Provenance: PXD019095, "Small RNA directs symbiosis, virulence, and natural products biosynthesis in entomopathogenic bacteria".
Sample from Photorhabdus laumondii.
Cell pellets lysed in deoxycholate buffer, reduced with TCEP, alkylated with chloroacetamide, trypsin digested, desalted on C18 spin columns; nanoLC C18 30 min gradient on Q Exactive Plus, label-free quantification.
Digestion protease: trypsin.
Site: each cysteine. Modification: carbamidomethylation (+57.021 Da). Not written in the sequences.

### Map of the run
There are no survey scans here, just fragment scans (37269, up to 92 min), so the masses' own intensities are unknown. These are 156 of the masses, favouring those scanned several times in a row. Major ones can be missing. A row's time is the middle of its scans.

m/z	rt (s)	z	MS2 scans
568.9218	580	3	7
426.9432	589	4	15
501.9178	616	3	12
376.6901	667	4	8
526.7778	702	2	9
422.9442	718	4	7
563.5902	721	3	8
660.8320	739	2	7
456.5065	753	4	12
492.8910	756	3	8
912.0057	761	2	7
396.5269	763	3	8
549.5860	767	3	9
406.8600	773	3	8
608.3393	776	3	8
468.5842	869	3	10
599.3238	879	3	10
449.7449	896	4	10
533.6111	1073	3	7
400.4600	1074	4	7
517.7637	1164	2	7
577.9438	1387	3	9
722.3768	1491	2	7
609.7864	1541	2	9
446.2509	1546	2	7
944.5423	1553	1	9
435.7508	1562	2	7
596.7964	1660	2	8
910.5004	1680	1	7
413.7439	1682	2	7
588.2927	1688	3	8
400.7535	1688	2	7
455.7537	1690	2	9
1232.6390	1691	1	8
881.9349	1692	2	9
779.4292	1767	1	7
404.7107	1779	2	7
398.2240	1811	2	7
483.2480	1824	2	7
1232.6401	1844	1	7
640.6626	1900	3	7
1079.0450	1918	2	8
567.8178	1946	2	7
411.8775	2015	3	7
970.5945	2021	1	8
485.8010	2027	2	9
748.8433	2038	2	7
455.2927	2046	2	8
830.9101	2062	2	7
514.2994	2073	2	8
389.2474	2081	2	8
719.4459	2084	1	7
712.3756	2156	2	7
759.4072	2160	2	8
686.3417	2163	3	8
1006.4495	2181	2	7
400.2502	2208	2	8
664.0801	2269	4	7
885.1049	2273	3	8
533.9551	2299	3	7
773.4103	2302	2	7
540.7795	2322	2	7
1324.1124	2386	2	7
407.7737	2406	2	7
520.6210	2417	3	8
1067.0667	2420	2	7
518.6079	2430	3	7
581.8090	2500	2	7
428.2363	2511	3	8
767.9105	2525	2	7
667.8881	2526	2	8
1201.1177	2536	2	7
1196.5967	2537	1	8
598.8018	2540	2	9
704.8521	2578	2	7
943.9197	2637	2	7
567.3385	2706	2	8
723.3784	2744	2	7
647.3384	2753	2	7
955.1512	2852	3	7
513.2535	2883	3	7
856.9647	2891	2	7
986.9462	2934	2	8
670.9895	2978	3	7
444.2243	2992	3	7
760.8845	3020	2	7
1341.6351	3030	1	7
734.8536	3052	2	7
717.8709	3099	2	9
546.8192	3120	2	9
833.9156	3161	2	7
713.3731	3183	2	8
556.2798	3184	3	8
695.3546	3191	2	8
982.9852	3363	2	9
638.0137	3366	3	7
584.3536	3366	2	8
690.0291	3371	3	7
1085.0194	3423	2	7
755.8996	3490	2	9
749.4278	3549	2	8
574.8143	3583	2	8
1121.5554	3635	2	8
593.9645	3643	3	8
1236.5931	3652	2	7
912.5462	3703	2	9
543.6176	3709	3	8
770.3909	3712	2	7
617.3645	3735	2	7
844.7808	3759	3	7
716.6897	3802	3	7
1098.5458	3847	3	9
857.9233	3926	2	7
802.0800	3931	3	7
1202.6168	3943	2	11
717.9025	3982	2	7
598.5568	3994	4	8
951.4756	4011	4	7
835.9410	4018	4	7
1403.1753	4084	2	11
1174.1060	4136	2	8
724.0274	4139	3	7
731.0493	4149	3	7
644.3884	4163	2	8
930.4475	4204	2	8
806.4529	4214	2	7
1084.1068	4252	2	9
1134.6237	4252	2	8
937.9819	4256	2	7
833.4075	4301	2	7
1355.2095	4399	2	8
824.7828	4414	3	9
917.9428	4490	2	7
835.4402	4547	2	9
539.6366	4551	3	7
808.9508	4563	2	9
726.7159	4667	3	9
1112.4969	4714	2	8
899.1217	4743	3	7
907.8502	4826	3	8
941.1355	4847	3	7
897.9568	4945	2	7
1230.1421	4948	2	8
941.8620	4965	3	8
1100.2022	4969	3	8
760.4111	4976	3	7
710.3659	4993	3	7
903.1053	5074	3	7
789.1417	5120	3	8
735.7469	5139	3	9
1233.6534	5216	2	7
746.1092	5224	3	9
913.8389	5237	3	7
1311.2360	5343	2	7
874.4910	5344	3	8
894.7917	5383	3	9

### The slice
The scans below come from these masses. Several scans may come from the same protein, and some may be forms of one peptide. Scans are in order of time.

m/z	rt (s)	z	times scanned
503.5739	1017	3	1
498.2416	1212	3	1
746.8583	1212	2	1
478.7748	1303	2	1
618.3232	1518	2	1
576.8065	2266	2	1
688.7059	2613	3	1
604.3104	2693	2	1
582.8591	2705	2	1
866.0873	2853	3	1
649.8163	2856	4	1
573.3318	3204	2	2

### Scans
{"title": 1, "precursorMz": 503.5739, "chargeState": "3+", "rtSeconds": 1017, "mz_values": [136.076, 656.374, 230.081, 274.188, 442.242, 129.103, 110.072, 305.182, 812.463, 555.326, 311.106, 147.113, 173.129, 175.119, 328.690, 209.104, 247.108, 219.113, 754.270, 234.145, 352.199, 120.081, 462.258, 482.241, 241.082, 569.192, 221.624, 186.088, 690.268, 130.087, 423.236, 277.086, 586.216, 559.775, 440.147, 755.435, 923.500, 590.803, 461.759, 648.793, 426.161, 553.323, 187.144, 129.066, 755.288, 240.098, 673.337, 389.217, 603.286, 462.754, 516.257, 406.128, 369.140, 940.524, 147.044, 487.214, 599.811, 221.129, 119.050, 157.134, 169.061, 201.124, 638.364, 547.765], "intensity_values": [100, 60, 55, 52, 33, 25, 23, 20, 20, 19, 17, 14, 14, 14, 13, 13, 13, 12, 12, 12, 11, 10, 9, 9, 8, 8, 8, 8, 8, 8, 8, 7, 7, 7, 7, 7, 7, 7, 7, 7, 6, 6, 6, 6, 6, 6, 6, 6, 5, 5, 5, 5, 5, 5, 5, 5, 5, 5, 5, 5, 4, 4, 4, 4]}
Assignment: YM(ox)EEQGVTLHASK [high, 99%]
Source protein: Gamma-glutamyl phosphate reductase (proA, Q7N7B1)
Fragment assignments:
y1	147.11
y2	234.15
y3	305.18
y4	442.24
y4(2+)	221.62
y5	555.33
y6	656.37
y6(2+)	328.69
y7	755.44
y8	812.46
y9	940.52
y11(2+)	599.81
b2	311.11
b3	440.15
b4	569.19
b6	754.27
y1-H2O	129.10
y1-NH3	130.09
y6-H2O	638.36
y9-NH3	923.50
y9-H2O(2+)	461.76
y11-H2O(2+)	590.80
b2-CH4SO	247.11
b6-CH4SO	690.27
prec-CH4SO(3+)	482.24
int(VT-CO)	173.13
int(QG)	186.09
int(VT)	201.12
int(HA)	209.10
int(M(ox)E)	277.09
int(TLH)	352.20
int(M(ox)EE)	406.13
int(TLHA)	423.24
immonium H	110.07
immonium Y	136.08

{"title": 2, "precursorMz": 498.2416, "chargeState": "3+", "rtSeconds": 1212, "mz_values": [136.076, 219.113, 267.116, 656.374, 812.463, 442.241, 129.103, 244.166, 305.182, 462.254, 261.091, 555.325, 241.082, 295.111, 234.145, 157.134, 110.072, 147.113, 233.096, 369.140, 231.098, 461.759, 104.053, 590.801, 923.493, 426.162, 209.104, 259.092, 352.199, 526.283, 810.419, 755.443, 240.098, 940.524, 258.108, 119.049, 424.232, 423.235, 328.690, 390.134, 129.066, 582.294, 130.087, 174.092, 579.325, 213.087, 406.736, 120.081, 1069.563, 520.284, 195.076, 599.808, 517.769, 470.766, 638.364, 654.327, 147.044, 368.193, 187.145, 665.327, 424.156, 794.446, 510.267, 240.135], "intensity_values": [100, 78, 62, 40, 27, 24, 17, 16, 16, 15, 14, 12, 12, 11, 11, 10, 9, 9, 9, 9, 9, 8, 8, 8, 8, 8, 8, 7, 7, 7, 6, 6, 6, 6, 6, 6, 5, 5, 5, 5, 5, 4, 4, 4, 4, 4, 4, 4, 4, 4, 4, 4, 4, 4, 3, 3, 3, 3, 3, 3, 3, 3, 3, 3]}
Compared with scan 1, the neutral mass is about 16.00 Da lighter. Recurring here: scan 1's y4, y5, y6, y6(2+), y7, y8, y9 and y11(2+). Moved by the same mass: scan 1's b2 to 295.11, b3 to 424.16.
Assignment: YMEEQGVTLHASK [high, 99%]
Source protein: Gamma-glutamyl phosphate reductase (proA, Q7N7B1)
Fragment assignments:
y1	147.11
y2	234.15
y3	305.18
y4	442.24
y5	555.33
y6	656.37
y6(2+)	328.69
y7	755.44
y8	812.46
y8(2+)	406.74
y9	940.52
y9(2+)	470.77
y10	1069.56
y11(2+)	599.81
y12(2+)	665.33
b2	295.11
b3	424.16
y1-H2O	129.10
y1-NH3	130.09
y4-H2O	424.23
y6-H2O	638.36
y8-H2O	794.45
y9-NH3	923.49
y9-H2O(2+)	461.76
y9-NH3(2+)	462.25
y10-H2O(2+)	526.28
y11-H2O(2+)	590.80
a2	267.12
int(HA)	209.10
int(EE-CO)	231.10
int(ME-CO)	233.10
int(EQ-H2O)	240.10
int(EE-H2O)	241.08
int(EQ)	258.11
int(EE)	259.09
int(ME)	261.09
int(TLH)	352.20
int(MEE)	390.13
int(TLHA)	423.24
immonium M	104.05
immonium H	110.07
immonium Y	136.08

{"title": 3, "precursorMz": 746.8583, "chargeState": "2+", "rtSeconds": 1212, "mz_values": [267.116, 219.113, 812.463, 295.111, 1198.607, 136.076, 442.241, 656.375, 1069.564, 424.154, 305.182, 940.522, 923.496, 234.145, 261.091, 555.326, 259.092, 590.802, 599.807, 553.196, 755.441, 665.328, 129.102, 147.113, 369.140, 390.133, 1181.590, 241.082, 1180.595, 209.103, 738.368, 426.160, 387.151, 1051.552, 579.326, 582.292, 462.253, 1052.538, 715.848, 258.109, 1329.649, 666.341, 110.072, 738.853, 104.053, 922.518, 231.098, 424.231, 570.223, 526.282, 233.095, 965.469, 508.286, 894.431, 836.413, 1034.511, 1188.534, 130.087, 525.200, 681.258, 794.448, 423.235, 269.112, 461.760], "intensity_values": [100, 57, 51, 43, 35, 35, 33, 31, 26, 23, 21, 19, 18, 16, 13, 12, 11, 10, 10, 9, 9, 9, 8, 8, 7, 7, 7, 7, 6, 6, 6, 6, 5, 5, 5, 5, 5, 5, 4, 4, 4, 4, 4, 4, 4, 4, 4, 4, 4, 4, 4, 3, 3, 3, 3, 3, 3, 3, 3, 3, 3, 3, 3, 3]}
Same neutral mass as scan 2, at another charge and at about the same time. Shared peaks include that scan's y5, y6, y7, y8, y9, y10, y11(2+) and y12(2+).
Assignment: YMEEQGVTLHASK [high, 99%]
Source protein: Gamma-glutamyl phosphate reductase (proA, Q7N7B1)
Fragment assignments:
y1	147.11
y2	234.15
y3	305.18
y4	442.24
y5	555.33
y6	656.38
y7	755.44
y8	812.46
y9	940.52
y10	1069.56
y11	1198.61
y11(2+)	599.81
y12	1329.65
y12(2+)	665.33
b2	295.11
b3	424.15
b4	553.20
b5	681.26
b10	1188.53
y1-H2O	129.10
y1-NH3	130.09
y4-H2O	424.23
y8-H2O	794.45
y9-H2O	922.52
y9-NH3	923.50
y9-H2O(2+)	461.76
y9-NH3(2+)	462.25
y10-H2O	1051.55
y10-NH3	1052.54
y10-H2O(2+)	526.28
y11-H2O	1180.60
y11-NH3	1181.59
y11-H2O(2+)	590.80
a2	267.12
a4	525.20
int(HA)	209.10
int(EE-CO)	231.10
int(ME-CO)	233.10
int(EE-H2O)	241.08
int(EQ)	258.11
int(EE)	259.09
int(ME)	261.09
int(EEQ-H2O)	369.14
int(EEQ)	387.15
int(MEE)	390.13
int(TLHA)	423.24
immonium M	104.05
immonium H	110.07
immonium Y	136.08

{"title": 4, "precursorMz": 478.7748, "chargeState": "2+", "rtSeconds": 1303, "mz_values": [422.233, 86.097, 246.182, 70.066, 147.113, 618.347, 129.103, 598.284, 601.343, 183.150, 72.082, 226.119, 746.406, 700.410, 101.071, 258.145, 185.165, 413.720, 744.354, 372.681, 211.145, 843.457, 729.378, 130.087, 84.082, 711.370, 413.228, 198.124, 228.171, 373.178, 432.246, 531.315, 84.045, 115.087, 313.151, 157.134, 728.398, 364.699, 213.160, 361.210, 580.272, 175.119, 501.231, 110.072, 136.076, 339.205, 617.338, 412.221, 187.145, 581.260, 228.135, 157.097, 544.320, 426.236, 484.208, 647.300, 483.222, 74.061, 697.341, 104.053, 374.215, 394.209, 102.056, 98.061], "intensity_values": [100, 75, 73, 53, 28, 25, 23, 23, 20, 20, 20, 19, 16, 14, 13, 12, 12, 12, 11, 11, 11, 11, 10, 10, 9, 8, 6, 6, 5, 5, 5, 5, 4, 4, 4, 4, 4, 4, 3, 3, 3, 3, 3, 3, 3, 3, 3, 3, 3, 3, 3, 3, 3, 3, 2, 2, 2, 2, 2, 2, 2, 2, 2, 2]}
Assignment: LPQSVADVK [high, 99%]
Source protein: CDP-diacylglycerol--serine O-phosphatidyltransferase (pssA, A0A6L9JKY6)
Fragment assignments:
y1	147.11
y2	246.18
y3	361.21
y4	432.25
y5	531.32
y6	618.35
y7	746.41
y8	843.46
y8(2+)	422.23
b2	211.15
b3	339.21
b4	426.24
b7	711.37
y1-H2O	129.10
y1-NH3	130.09
y2-H2O	228.17
y7-H2O	728.40
y7-NH3	729.38
y7-H2O(2+)	364.70
y8-H2O(2+)	413.23
y8-NH3(2+)	413.72
a2	183.15
int(PQ-CO)	198.12
int(PQ)	226.12
int(SVA)	258.15
int(PQS)	313.15
int(SVAD)	373.18
int(PQSV)	412.22
int(PQSVAD)	598.28
immonium P	70.07
immonium V	72.08
immonium Q-NH3	84.05
immonium K-NH3	84.08
immonium L/I	86.10
immonium Q	101.07

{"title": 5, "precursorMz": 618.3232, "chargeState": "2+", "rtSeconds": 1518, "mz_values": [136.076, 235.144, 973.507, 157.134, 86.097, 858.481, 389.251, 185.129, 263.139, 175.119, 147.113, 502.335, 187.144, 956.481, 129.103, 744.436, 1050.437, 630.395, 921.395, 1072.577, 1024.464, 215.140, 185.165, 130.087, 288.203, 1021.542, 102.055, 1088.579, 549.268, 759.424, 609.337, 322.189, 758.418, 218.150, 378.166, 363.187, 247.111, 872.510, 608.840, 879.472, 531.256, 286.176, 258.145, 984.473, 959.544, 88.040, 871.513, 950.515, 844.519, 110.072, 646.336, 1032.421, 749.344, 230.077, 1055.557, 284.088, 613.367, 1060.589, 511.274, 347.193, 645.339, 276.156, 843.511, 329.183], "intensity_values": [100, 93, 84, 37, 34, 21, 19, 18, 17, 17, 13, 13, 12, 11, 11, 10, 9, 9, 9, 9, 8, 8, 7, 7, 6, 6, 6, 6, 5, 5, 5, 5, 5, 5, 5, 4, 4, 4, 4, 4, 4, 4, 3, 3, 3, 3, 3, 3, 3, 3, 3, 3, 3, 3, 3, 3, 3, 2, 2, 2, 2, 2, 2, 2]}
Assignment: YVDNNQLTIR [high, 99%]
Source protein: CDP-diacylglycerol--serine O-phosphatidyltransferase (pssA, A0A6L9JKY6)
Fragment assignments:
y1	175.12
y2	288.20
y3	389.25
y4	502.34
y5	630.40
y6	744.44
y7	858.48
y8	973.51
y9	1072.58
b2	263.14
b3	378.17
y5-NH3	613.37
y8-NH3	956.48
y9-NH3	1055.56
a2	235.14
int(LT-CO)	187.14
int(LT)	215.14
int(DN)	230.08
immonium L/I	86.10
immonium D	88.04
immonium Y	136.08

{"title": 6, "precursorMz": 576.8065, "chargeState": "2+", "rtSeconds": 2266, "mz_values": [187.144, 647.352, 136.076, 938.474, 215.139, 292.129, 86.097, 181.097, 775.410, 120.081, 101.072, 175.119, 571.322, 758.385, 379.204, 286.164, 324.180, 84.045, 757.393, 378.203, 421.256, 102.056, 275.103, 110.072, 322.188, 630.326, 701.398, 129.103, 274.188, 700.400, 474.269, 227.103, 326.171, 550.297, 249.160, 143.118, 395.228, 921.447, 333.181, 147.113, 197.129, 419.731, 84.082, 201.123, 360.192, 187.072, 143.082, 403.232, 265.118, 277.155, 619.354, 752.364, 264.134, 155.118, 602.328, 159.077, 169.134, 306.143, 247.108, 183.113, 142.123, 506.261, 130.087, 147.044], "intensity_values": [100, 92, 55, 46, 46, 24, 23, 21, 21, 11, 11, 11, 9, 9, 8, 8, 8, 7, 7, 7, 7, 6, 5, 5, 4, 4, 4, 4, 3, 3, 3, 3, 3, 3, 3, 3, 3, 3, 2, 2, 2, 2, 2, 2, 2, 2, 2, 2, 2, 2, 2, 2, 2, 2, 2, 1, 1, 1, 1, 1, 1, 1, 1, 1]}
Assignment: TLYQPEVFR [high, 99%]
Source protein: CDP-diacylglycerol--serine O-phosphatidyltransferase (pssA, A0A6L9JKY6)
Fragment assignments:
y1	175.12
y2	322.19
y3	421.26
y4	550.30
y5	647.35
y5(2+)	324.18
y6	775.41
y7	938.47
b2	215.14
b3	378.20
b4	506.26
y5-NH3	630.33
y6-H2O	757.39
y6-NH3	758.39
y6-H2O(2+)	379.20
y7-NH3	921.45
b2-H2O	197.13
b3-H2O	360.19
a2	187.14
int(PE)	227.10
int(LY-CO)	249.16
int(YQ-CO)	264.13
int(LY)	277.16
int(YQ)	292.13
int(PEV)	326.17
immonium E-H2O	84.05
immonium L/I	86.10
immonium Q	101.07
immonium E	102.06
immonium F	120.08
immonium Y	136.08

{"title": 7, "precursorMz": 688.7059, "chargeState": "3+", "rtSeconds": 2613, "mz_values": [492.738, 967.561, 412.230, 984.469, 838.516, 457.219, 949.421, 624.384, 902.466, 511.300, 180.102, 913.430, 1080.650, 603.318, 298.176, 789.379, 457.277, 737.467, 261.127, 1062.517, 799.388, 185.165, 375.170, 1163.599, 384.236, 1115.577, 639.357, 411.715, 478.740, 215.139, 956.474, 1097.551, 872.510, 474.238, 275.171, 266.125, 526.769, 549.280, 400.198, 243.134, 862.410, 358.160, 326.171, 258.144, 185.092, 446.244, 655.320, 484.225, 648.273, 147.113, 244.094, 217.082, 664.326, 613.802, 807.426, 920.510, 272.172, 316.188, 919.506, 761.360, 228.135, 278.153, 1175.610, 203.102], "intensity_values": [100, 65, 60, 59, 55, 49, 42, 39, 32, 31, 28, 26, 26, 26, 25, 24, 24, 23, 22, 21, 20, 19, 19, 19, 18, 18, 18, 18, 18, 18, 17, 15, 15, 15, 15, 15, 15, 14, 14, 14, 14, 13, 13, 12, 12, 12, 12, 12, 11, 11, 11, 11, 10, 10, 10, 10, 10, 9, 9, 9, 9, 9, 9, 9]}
Assignment: VQRPSACNALETLLVHQK [high, 99%]
Source protein: Gamma-glutamyl phosphate reductase (proA, Q7N7B1)
Fragment assignments:
y1	147.11
y2	275.17
y3	412.23
y4	511.30
y5	624.38
y6	737.47
y7	838.52
y8	967.56
y9	1080.65
b2	228.14
b3	384.24
b6	639.36
b7	799.39
b7(2+)	400.20
b8	913.43
b8(2+)	457.22
b9	984.47
b9(2+)	492.74
b10	1097.55
b10(2+)	549.28
b11(2+)	613.80
b12(2+)	664.33
y2-NH3	258.14
b9-NH3(2+)	484.23
b12-H2O(2+)	655.32
a9	956.47
int(PS)	185.09
int(TL)	215.14
int(LE)	243.13
int(HQ)	266.13
Probable co-eluting peptide: IM(ox)NVLGEPIDMK (2+, m/z 688.35): b2 261.13, y2 278.15, b3 375.17, b4 474.24, y5 603.32, y7 789.38, y8 902.47, y10 1115.58

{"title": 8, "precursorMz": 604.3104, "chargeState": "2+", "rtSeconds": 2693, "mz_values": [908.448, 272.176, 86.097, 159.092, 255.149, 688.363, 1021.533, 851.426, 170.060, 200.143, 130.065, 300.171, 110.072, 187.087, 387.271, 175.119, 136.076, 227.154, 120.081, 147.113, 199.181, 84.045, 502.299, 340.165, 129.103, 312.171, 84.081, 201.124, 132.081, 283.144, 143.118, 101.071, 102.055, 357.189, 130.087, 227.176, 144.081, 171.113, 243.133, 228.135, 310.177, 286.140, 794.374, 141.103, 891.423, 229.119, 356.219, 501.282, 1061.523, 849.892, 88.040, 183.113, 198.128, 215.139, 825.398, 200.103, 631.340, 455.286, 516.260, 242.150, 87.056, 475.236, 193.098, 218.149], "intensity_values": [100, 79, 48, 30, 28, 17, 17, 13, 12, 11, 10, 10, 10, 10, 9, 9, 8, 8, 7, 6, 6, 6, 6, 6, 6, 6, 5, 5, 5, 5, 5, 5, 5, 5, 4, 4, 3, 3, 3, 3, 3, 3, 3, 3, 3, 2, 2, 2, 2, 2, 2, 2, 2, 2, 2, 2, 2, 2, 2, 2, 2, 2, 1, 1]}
Assignment: WIGYGEDLVR [high, 99%]
Source protein: Gamma-glutamyl phosphate reductase (proA, Q7N7B1)
Fragment assignments:
y1	175.12
y3	387.27
y4	502.30
y5	631.34
y6	688.36
y7	851.43
y8	908.45
y9	1021.53
b2	300.17
b3	357.19
y8-NH3	891.42
a2	272.18
int(IG-CO)	143.12
int(IG)	171.11
int(DL-CO)	201.12
int(DL)	229.12
immonium E-H2O	84.05
immonium L/I	86.10
immonium D	88.04
immonium E	102.06
immonium Y	136.08
immonium W	159.09
Probable co-eluting peptide: ILEVLQEPEYHHVSAEDLYK (4+, m/z 603.81): y1 147.11, b2 227.18, y2 310.18, b3 356.22, b4 455.29, y7 825.40, y9 1061.52

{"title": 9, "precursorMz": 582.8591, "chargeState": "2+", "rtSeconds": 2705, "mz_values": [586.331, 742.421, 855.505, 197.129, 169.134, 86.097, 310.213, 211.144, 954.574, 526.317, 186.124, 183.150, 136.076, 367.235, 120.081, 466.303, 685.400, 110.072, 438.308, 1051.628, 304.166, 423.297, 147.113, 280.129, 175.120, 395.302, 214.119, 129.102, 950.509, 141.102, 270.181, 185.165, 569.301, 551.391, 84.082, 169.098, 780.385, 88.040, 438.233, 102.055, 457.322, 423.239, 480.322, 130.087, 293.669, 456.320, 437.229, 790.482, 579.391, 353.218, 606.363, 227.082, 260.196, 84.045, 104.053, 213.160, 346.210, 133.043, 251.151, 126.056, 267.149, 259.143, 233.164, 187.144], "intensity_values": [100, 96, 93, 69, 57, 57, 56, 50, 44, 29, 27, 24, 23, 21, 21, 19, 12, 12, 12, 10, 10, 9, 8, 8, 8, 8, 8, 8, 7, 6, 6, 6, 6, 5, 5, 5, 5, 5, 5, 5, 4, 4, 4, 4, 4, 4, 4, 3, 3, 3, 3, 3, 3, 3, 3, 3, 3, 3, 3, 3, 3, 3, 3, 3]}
Assignment: IPVLGVPVNTR [high, 99%]
Source protein: CDP-diacylglycerol--serine O-phosphatidyltransferase (pssA, A0A6L9JKY6)
Fragment assignments:
y1	175.12
y5	586.33
y5(2+)	293.67
y6	685.40
y7	742.42
y8	855.51
y9	954.57
y10	1051.63
y10(2+)	526.32
b2	211.14
b3	310.21
b4	423.30
b5	480.32
b6	579.39
y2-NH3	259.14
y5-NH3	569.30
a2	183.15
a4	395.30
a6	551.39
int(PV-CO)	169.13
int(VL-CO)	185.17
int(VN-CO)	186.12
int(PV)	197.13
int(VL)	213.16
int(VN)	214.12
int(VLG)	270.18
int(GVPV)	353.22
int(PVLG)	367.24
int(PVLGV)	466.30
immonium L/I	86.10

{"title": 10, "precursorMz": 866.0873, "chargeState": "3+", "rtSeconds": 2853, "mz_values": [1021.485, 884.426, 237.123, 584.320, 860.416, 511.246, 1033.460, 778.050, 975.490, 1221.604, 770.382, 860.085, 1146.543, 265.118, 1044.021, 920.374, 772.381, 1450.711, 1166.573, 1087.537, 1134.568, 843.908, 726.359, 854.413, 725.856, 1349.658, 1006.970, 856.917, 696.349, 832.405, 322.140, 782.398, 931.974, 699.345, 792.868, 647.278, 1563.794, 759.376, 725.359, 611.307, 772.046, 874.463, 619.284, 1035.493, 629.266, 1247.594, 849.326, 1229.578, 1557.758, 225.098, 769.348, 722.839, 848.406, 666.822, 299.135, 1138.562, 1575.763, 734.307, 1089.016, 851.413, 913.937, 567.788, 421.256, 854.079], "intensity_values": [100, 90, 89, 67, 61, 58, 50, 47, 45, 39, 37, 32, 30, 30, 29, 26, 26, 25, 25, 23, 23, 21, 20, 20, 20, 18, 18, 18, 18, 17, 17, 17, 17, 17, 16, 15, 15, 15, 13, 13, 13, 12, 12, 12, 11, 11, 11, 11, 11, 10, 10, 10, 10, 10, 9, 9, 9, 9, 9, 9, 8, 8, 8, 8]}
Assignment: TYGTSHSDAILTQSLHNADYFVR [high, 99%]
Source protein: Gamma-glutamyl phosphate reductase (proA, Q7N7B1)
Fragment assignments:
y3	421.26
y4	584.32
y5	699.35
y6	770.38
y7	884.43
y8	1021.49
y8(2+)	511.25
y9	1134.57
y9(2+)	567.79
y10	1221.60
y10(2+)	611.31
y11	1349.66
y12	1450.71
y12(2+)	725.86
y13	1563.79
y13(2+)	782.40
y15(2+)	874.46
y16(2+)	931.97
y17(2+)	975.49
y18(2+)	1044.02
y19(2+)	1087.54
y21(2+)	1166.57
y21(3+)	778.05
y22(3+)	832.41
b2	265.12
b3	322.14
b6	647.28
b7	734.31
b9	920.37
b10	1033.46
b11	1146.54
b12	1247.59
b15	1575.76
b16(2+)	856.92
b17(2+)	913.94
b19(2+)	1006.97
y11-NH3(2+)	666.82
b6-H2O	629.27
b12-H2O	1229.58
b14-H2O(2+)	722.84
b15-H2O	1557.76
b16-NH3(2+)	848.41
a2	237.12
a6	619.28
prec-H2O(3+)	860.09
prec-NH3(3+)	860.42
int(SH)	225.10
y12(2+)+i	726.36

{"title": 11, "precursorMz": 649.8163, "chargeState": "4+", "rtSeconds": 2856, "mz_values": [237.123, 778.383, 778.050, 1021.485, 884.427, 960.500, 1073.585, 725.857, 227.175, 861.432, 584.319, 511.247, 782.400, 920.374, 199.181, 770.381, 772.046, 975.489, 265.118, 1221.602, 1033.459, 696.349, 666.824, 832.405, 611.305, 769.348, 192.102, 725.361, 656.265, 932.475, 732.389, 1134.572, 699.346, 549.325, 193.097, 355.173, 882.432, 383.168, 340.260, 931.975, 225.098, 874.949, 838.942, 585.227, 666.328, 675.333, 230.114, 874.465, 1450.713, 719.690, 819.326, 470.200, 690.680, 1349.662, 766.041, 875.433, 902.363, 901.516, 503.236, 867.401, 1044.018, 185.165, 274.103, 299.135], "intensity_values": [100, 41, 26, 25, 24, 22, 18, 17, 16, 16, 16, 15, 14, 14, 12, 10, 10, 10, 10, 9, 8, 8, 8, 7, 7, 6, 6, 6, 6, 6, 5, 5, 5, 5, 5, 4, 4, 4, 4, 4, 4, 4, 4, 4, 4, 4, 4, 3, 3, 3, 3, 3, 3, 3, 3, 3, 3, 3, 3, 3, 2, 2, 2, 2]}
The same neutral mass as scan 10, in a different charge state and at about the same time. The peaks in common include scan 10's y12(2+), y13(2+), y15(2+), y16(2+), y17(2+), y18(2+), y21(3+) and y22(3+).
Assignment: TYGTSHSDAILTQSLHNADYFVR [high, 99%]
Source protein: Gamma-glutamyl phosphate reductase (proA, Q7N7B1)
Fragment assignments:
y4	584.32
y5	699.35
y6	770.38
y7	884.43
y8	1021.49
y8(2+)	511.25
y9	1134.57
y10	1221.60
y10(2+)	611.31
y11	1349.66
y11(2+)	675.33
y12	1450.71
y12(2+)	725.86
y13(2+)	782.40
y14(2+)	838.94
y15(2+)	874.47
y16(2+)	931.98
y17(2+)	975.49
y18(2+)	1044.02
y18(3+)	696.35
y19(3+)	725.36
y21(3+)	778.05
y22(3+)	832.41
b2	265.12
b9	920.37
b10	1033.46
y7-NH3	867.40
y11-H2O(2+)	666.33
y11-NH3(2+)	666.82
b9-H2O	902.36
a2	237.12
int(IL-CO)	199.18
int(SH)	225.10
int(IL)	227.18
int(TQ)	230.11
int(SDA)	274.10
int(GTSH)	383.17
y21(3+)+i	778.38
y16(2+)+i	932.48

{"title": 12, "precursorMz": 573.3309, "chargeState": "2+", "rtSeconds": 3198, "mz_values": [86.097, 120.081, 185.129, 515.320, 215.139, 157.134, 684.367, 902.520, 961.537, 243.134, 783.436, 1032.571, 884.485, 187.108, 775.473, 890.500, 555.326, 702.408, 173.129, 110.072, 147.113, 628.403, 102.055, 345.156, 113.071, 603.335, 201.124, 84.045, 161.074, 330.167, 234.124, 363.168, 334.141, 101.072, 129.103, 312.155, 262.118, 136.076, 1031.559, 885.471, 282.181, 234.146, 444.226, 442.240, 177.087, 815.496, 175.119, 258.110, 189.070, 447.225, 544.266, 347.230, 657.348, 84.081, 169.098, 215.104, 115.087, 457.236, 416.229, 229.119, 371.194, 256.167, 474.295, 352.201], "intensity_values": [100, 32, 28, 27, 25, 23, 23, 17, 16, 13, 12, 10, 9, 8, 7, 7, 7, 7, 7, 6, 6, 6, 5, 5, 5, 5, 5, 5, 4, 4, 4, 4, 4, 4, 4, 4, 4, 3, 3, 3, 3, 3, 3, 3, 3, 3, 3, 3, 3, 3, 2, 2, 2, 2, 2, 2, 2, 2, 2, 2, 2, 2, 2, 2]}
Assignment: IAADFLPALSK [high, 99%]
Source protein: Gamma-glutamyl phosphate reductase (proA, Q7N7B1)
Fragment assignments:
y1	147.11
y2	234.15
y3	347.23
y5	515.32
y6	628.40
y7	775.47
y8	890.50
y9	961.54
y10	1032.57
b2	185.13
b3	256.17
b4	371.19
y1-H2O	129.10
a2	157.13
int(PA)	169.10
int(LS-CO)	173.13
int(LS)	201.12
int(AAD)	258.11
int(LPA)	282.18
int(ADF)	334.14
int(ADFL)	447.23
immonium K-NH3	84.08
immonium L/I	86.10
immonium F	120.08
Probable co-eluting peptide: LESLVEDLVK (2+, m/z 572.83): b2 243.13, b3 330.17, y4 474.30, y5 603.34, y6 702.41, y7 815.50, y8 902.52, y9 1031.56

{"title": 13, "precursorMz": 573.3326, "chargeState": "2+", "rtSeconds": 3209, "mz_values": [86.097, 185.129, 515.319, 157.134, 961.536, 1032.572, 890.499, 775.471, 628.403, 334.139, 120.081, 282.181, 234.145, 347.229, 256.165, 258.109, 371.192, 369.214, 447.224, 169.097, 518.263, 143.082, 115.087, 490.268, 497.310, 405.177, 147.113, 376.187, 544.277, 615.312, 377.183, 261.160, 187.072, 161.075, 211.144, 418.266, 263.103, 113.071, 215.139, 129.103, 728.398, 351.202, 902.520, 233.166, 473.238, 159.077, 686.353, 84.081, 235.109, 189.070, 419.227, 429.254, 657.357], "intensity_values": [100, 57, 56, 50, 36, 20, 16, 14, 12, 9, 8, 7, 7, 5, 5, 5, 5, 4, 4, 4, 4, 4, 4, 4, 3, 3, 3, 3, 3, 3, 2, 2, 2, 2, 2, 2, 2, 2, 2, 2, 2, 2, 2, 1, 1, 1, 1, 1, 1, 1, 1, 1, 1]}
Same precursor as scan 12 and at about the same time. Recurring here: scan 12's y2, y3, y5, y6, y7, y8, y9 and y10.
Assignment: IAADFLPALSK [high, 99%]
Source protein: Gamma-glutamyl phosphate reductase (proA, Q7N7B1)
Fragment assignments:
y1	147.11
y2	234.15
y3	347.23
y4	418.27
y5	515.32
y6	628.40
y7	775.47
y8	890.50
y9	961.54
y10	1032.57
b2	185.13
b3	256.17
b4	371.19
b5	518.26
b7	728.40
y1-H2O	129.10
y5-H2O	497.31
a2	157.13
a5	490.27
int(AA-CO)	115.09
int(AA)	143.08
int(AD-CO)	159.08
int(PA)	169.10
int(AD)	187.07
int(LP)	211.14
int(FL-CO)	233.17
int(DF-CO)	235.11
int(AAD)	258.11
int(FL)	261.16
int(DF)	263.10
int(LPA)	282.18
int(ADF)	334.14
int(PALS)	369.21
int(DFL)	376.19
int(AADF)	405.18
int(FLPA)	429.25
int(ADFL)	447.22
int(DFLP)	473.24
immonium K-NH3	84.08
immonium L/I	86.10
immonium F	120.08

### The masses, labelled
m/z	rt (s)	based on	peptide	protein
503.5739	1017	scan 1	YM(ox)EEQGVTLHASK	proA
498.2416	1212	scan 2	YMEEQGVTLHASK	proA
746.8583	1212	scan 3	YMEEQGVTLHASK	proA
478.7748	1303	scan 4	LPQSVADVK	pssA
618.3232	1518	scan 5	YVDNNQLTIR	pssA
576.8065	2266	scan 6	TLYQPEVFR	pssA
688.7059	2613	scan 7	VQRPSACNALETLLVHQK	proA
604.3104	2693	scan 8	WIGYGEDLVR	proA
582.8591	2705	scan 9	IPVLGVPVNTR	pssA
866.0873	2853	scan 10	TYGTSHSDAILTQSLHNADYFVR	proA
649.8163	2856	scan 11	TYGTSHSDAILTQSLHNADYFVR	proA
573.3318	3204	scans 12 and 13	IAADFLPALSK	proA

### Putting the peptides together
- Scans 1, 2, 3, 7, 8, 10, 11, 12 and 13: 5 peptides of Gamma-glutamyl phosphate reductase (proA, Q7N7B1). These scans cover residues 247-288, 335-357 and 407-416 of its 417 residues.
- Scans 4, 5, 6 and 9: 4 peptides of CDP-diacylglycerol--serine O-phosphatidyltransferase (pssA, A0A6L9JKY6). These scans cover residues 21-38, 122-132 and 339-348 of its 452 residues.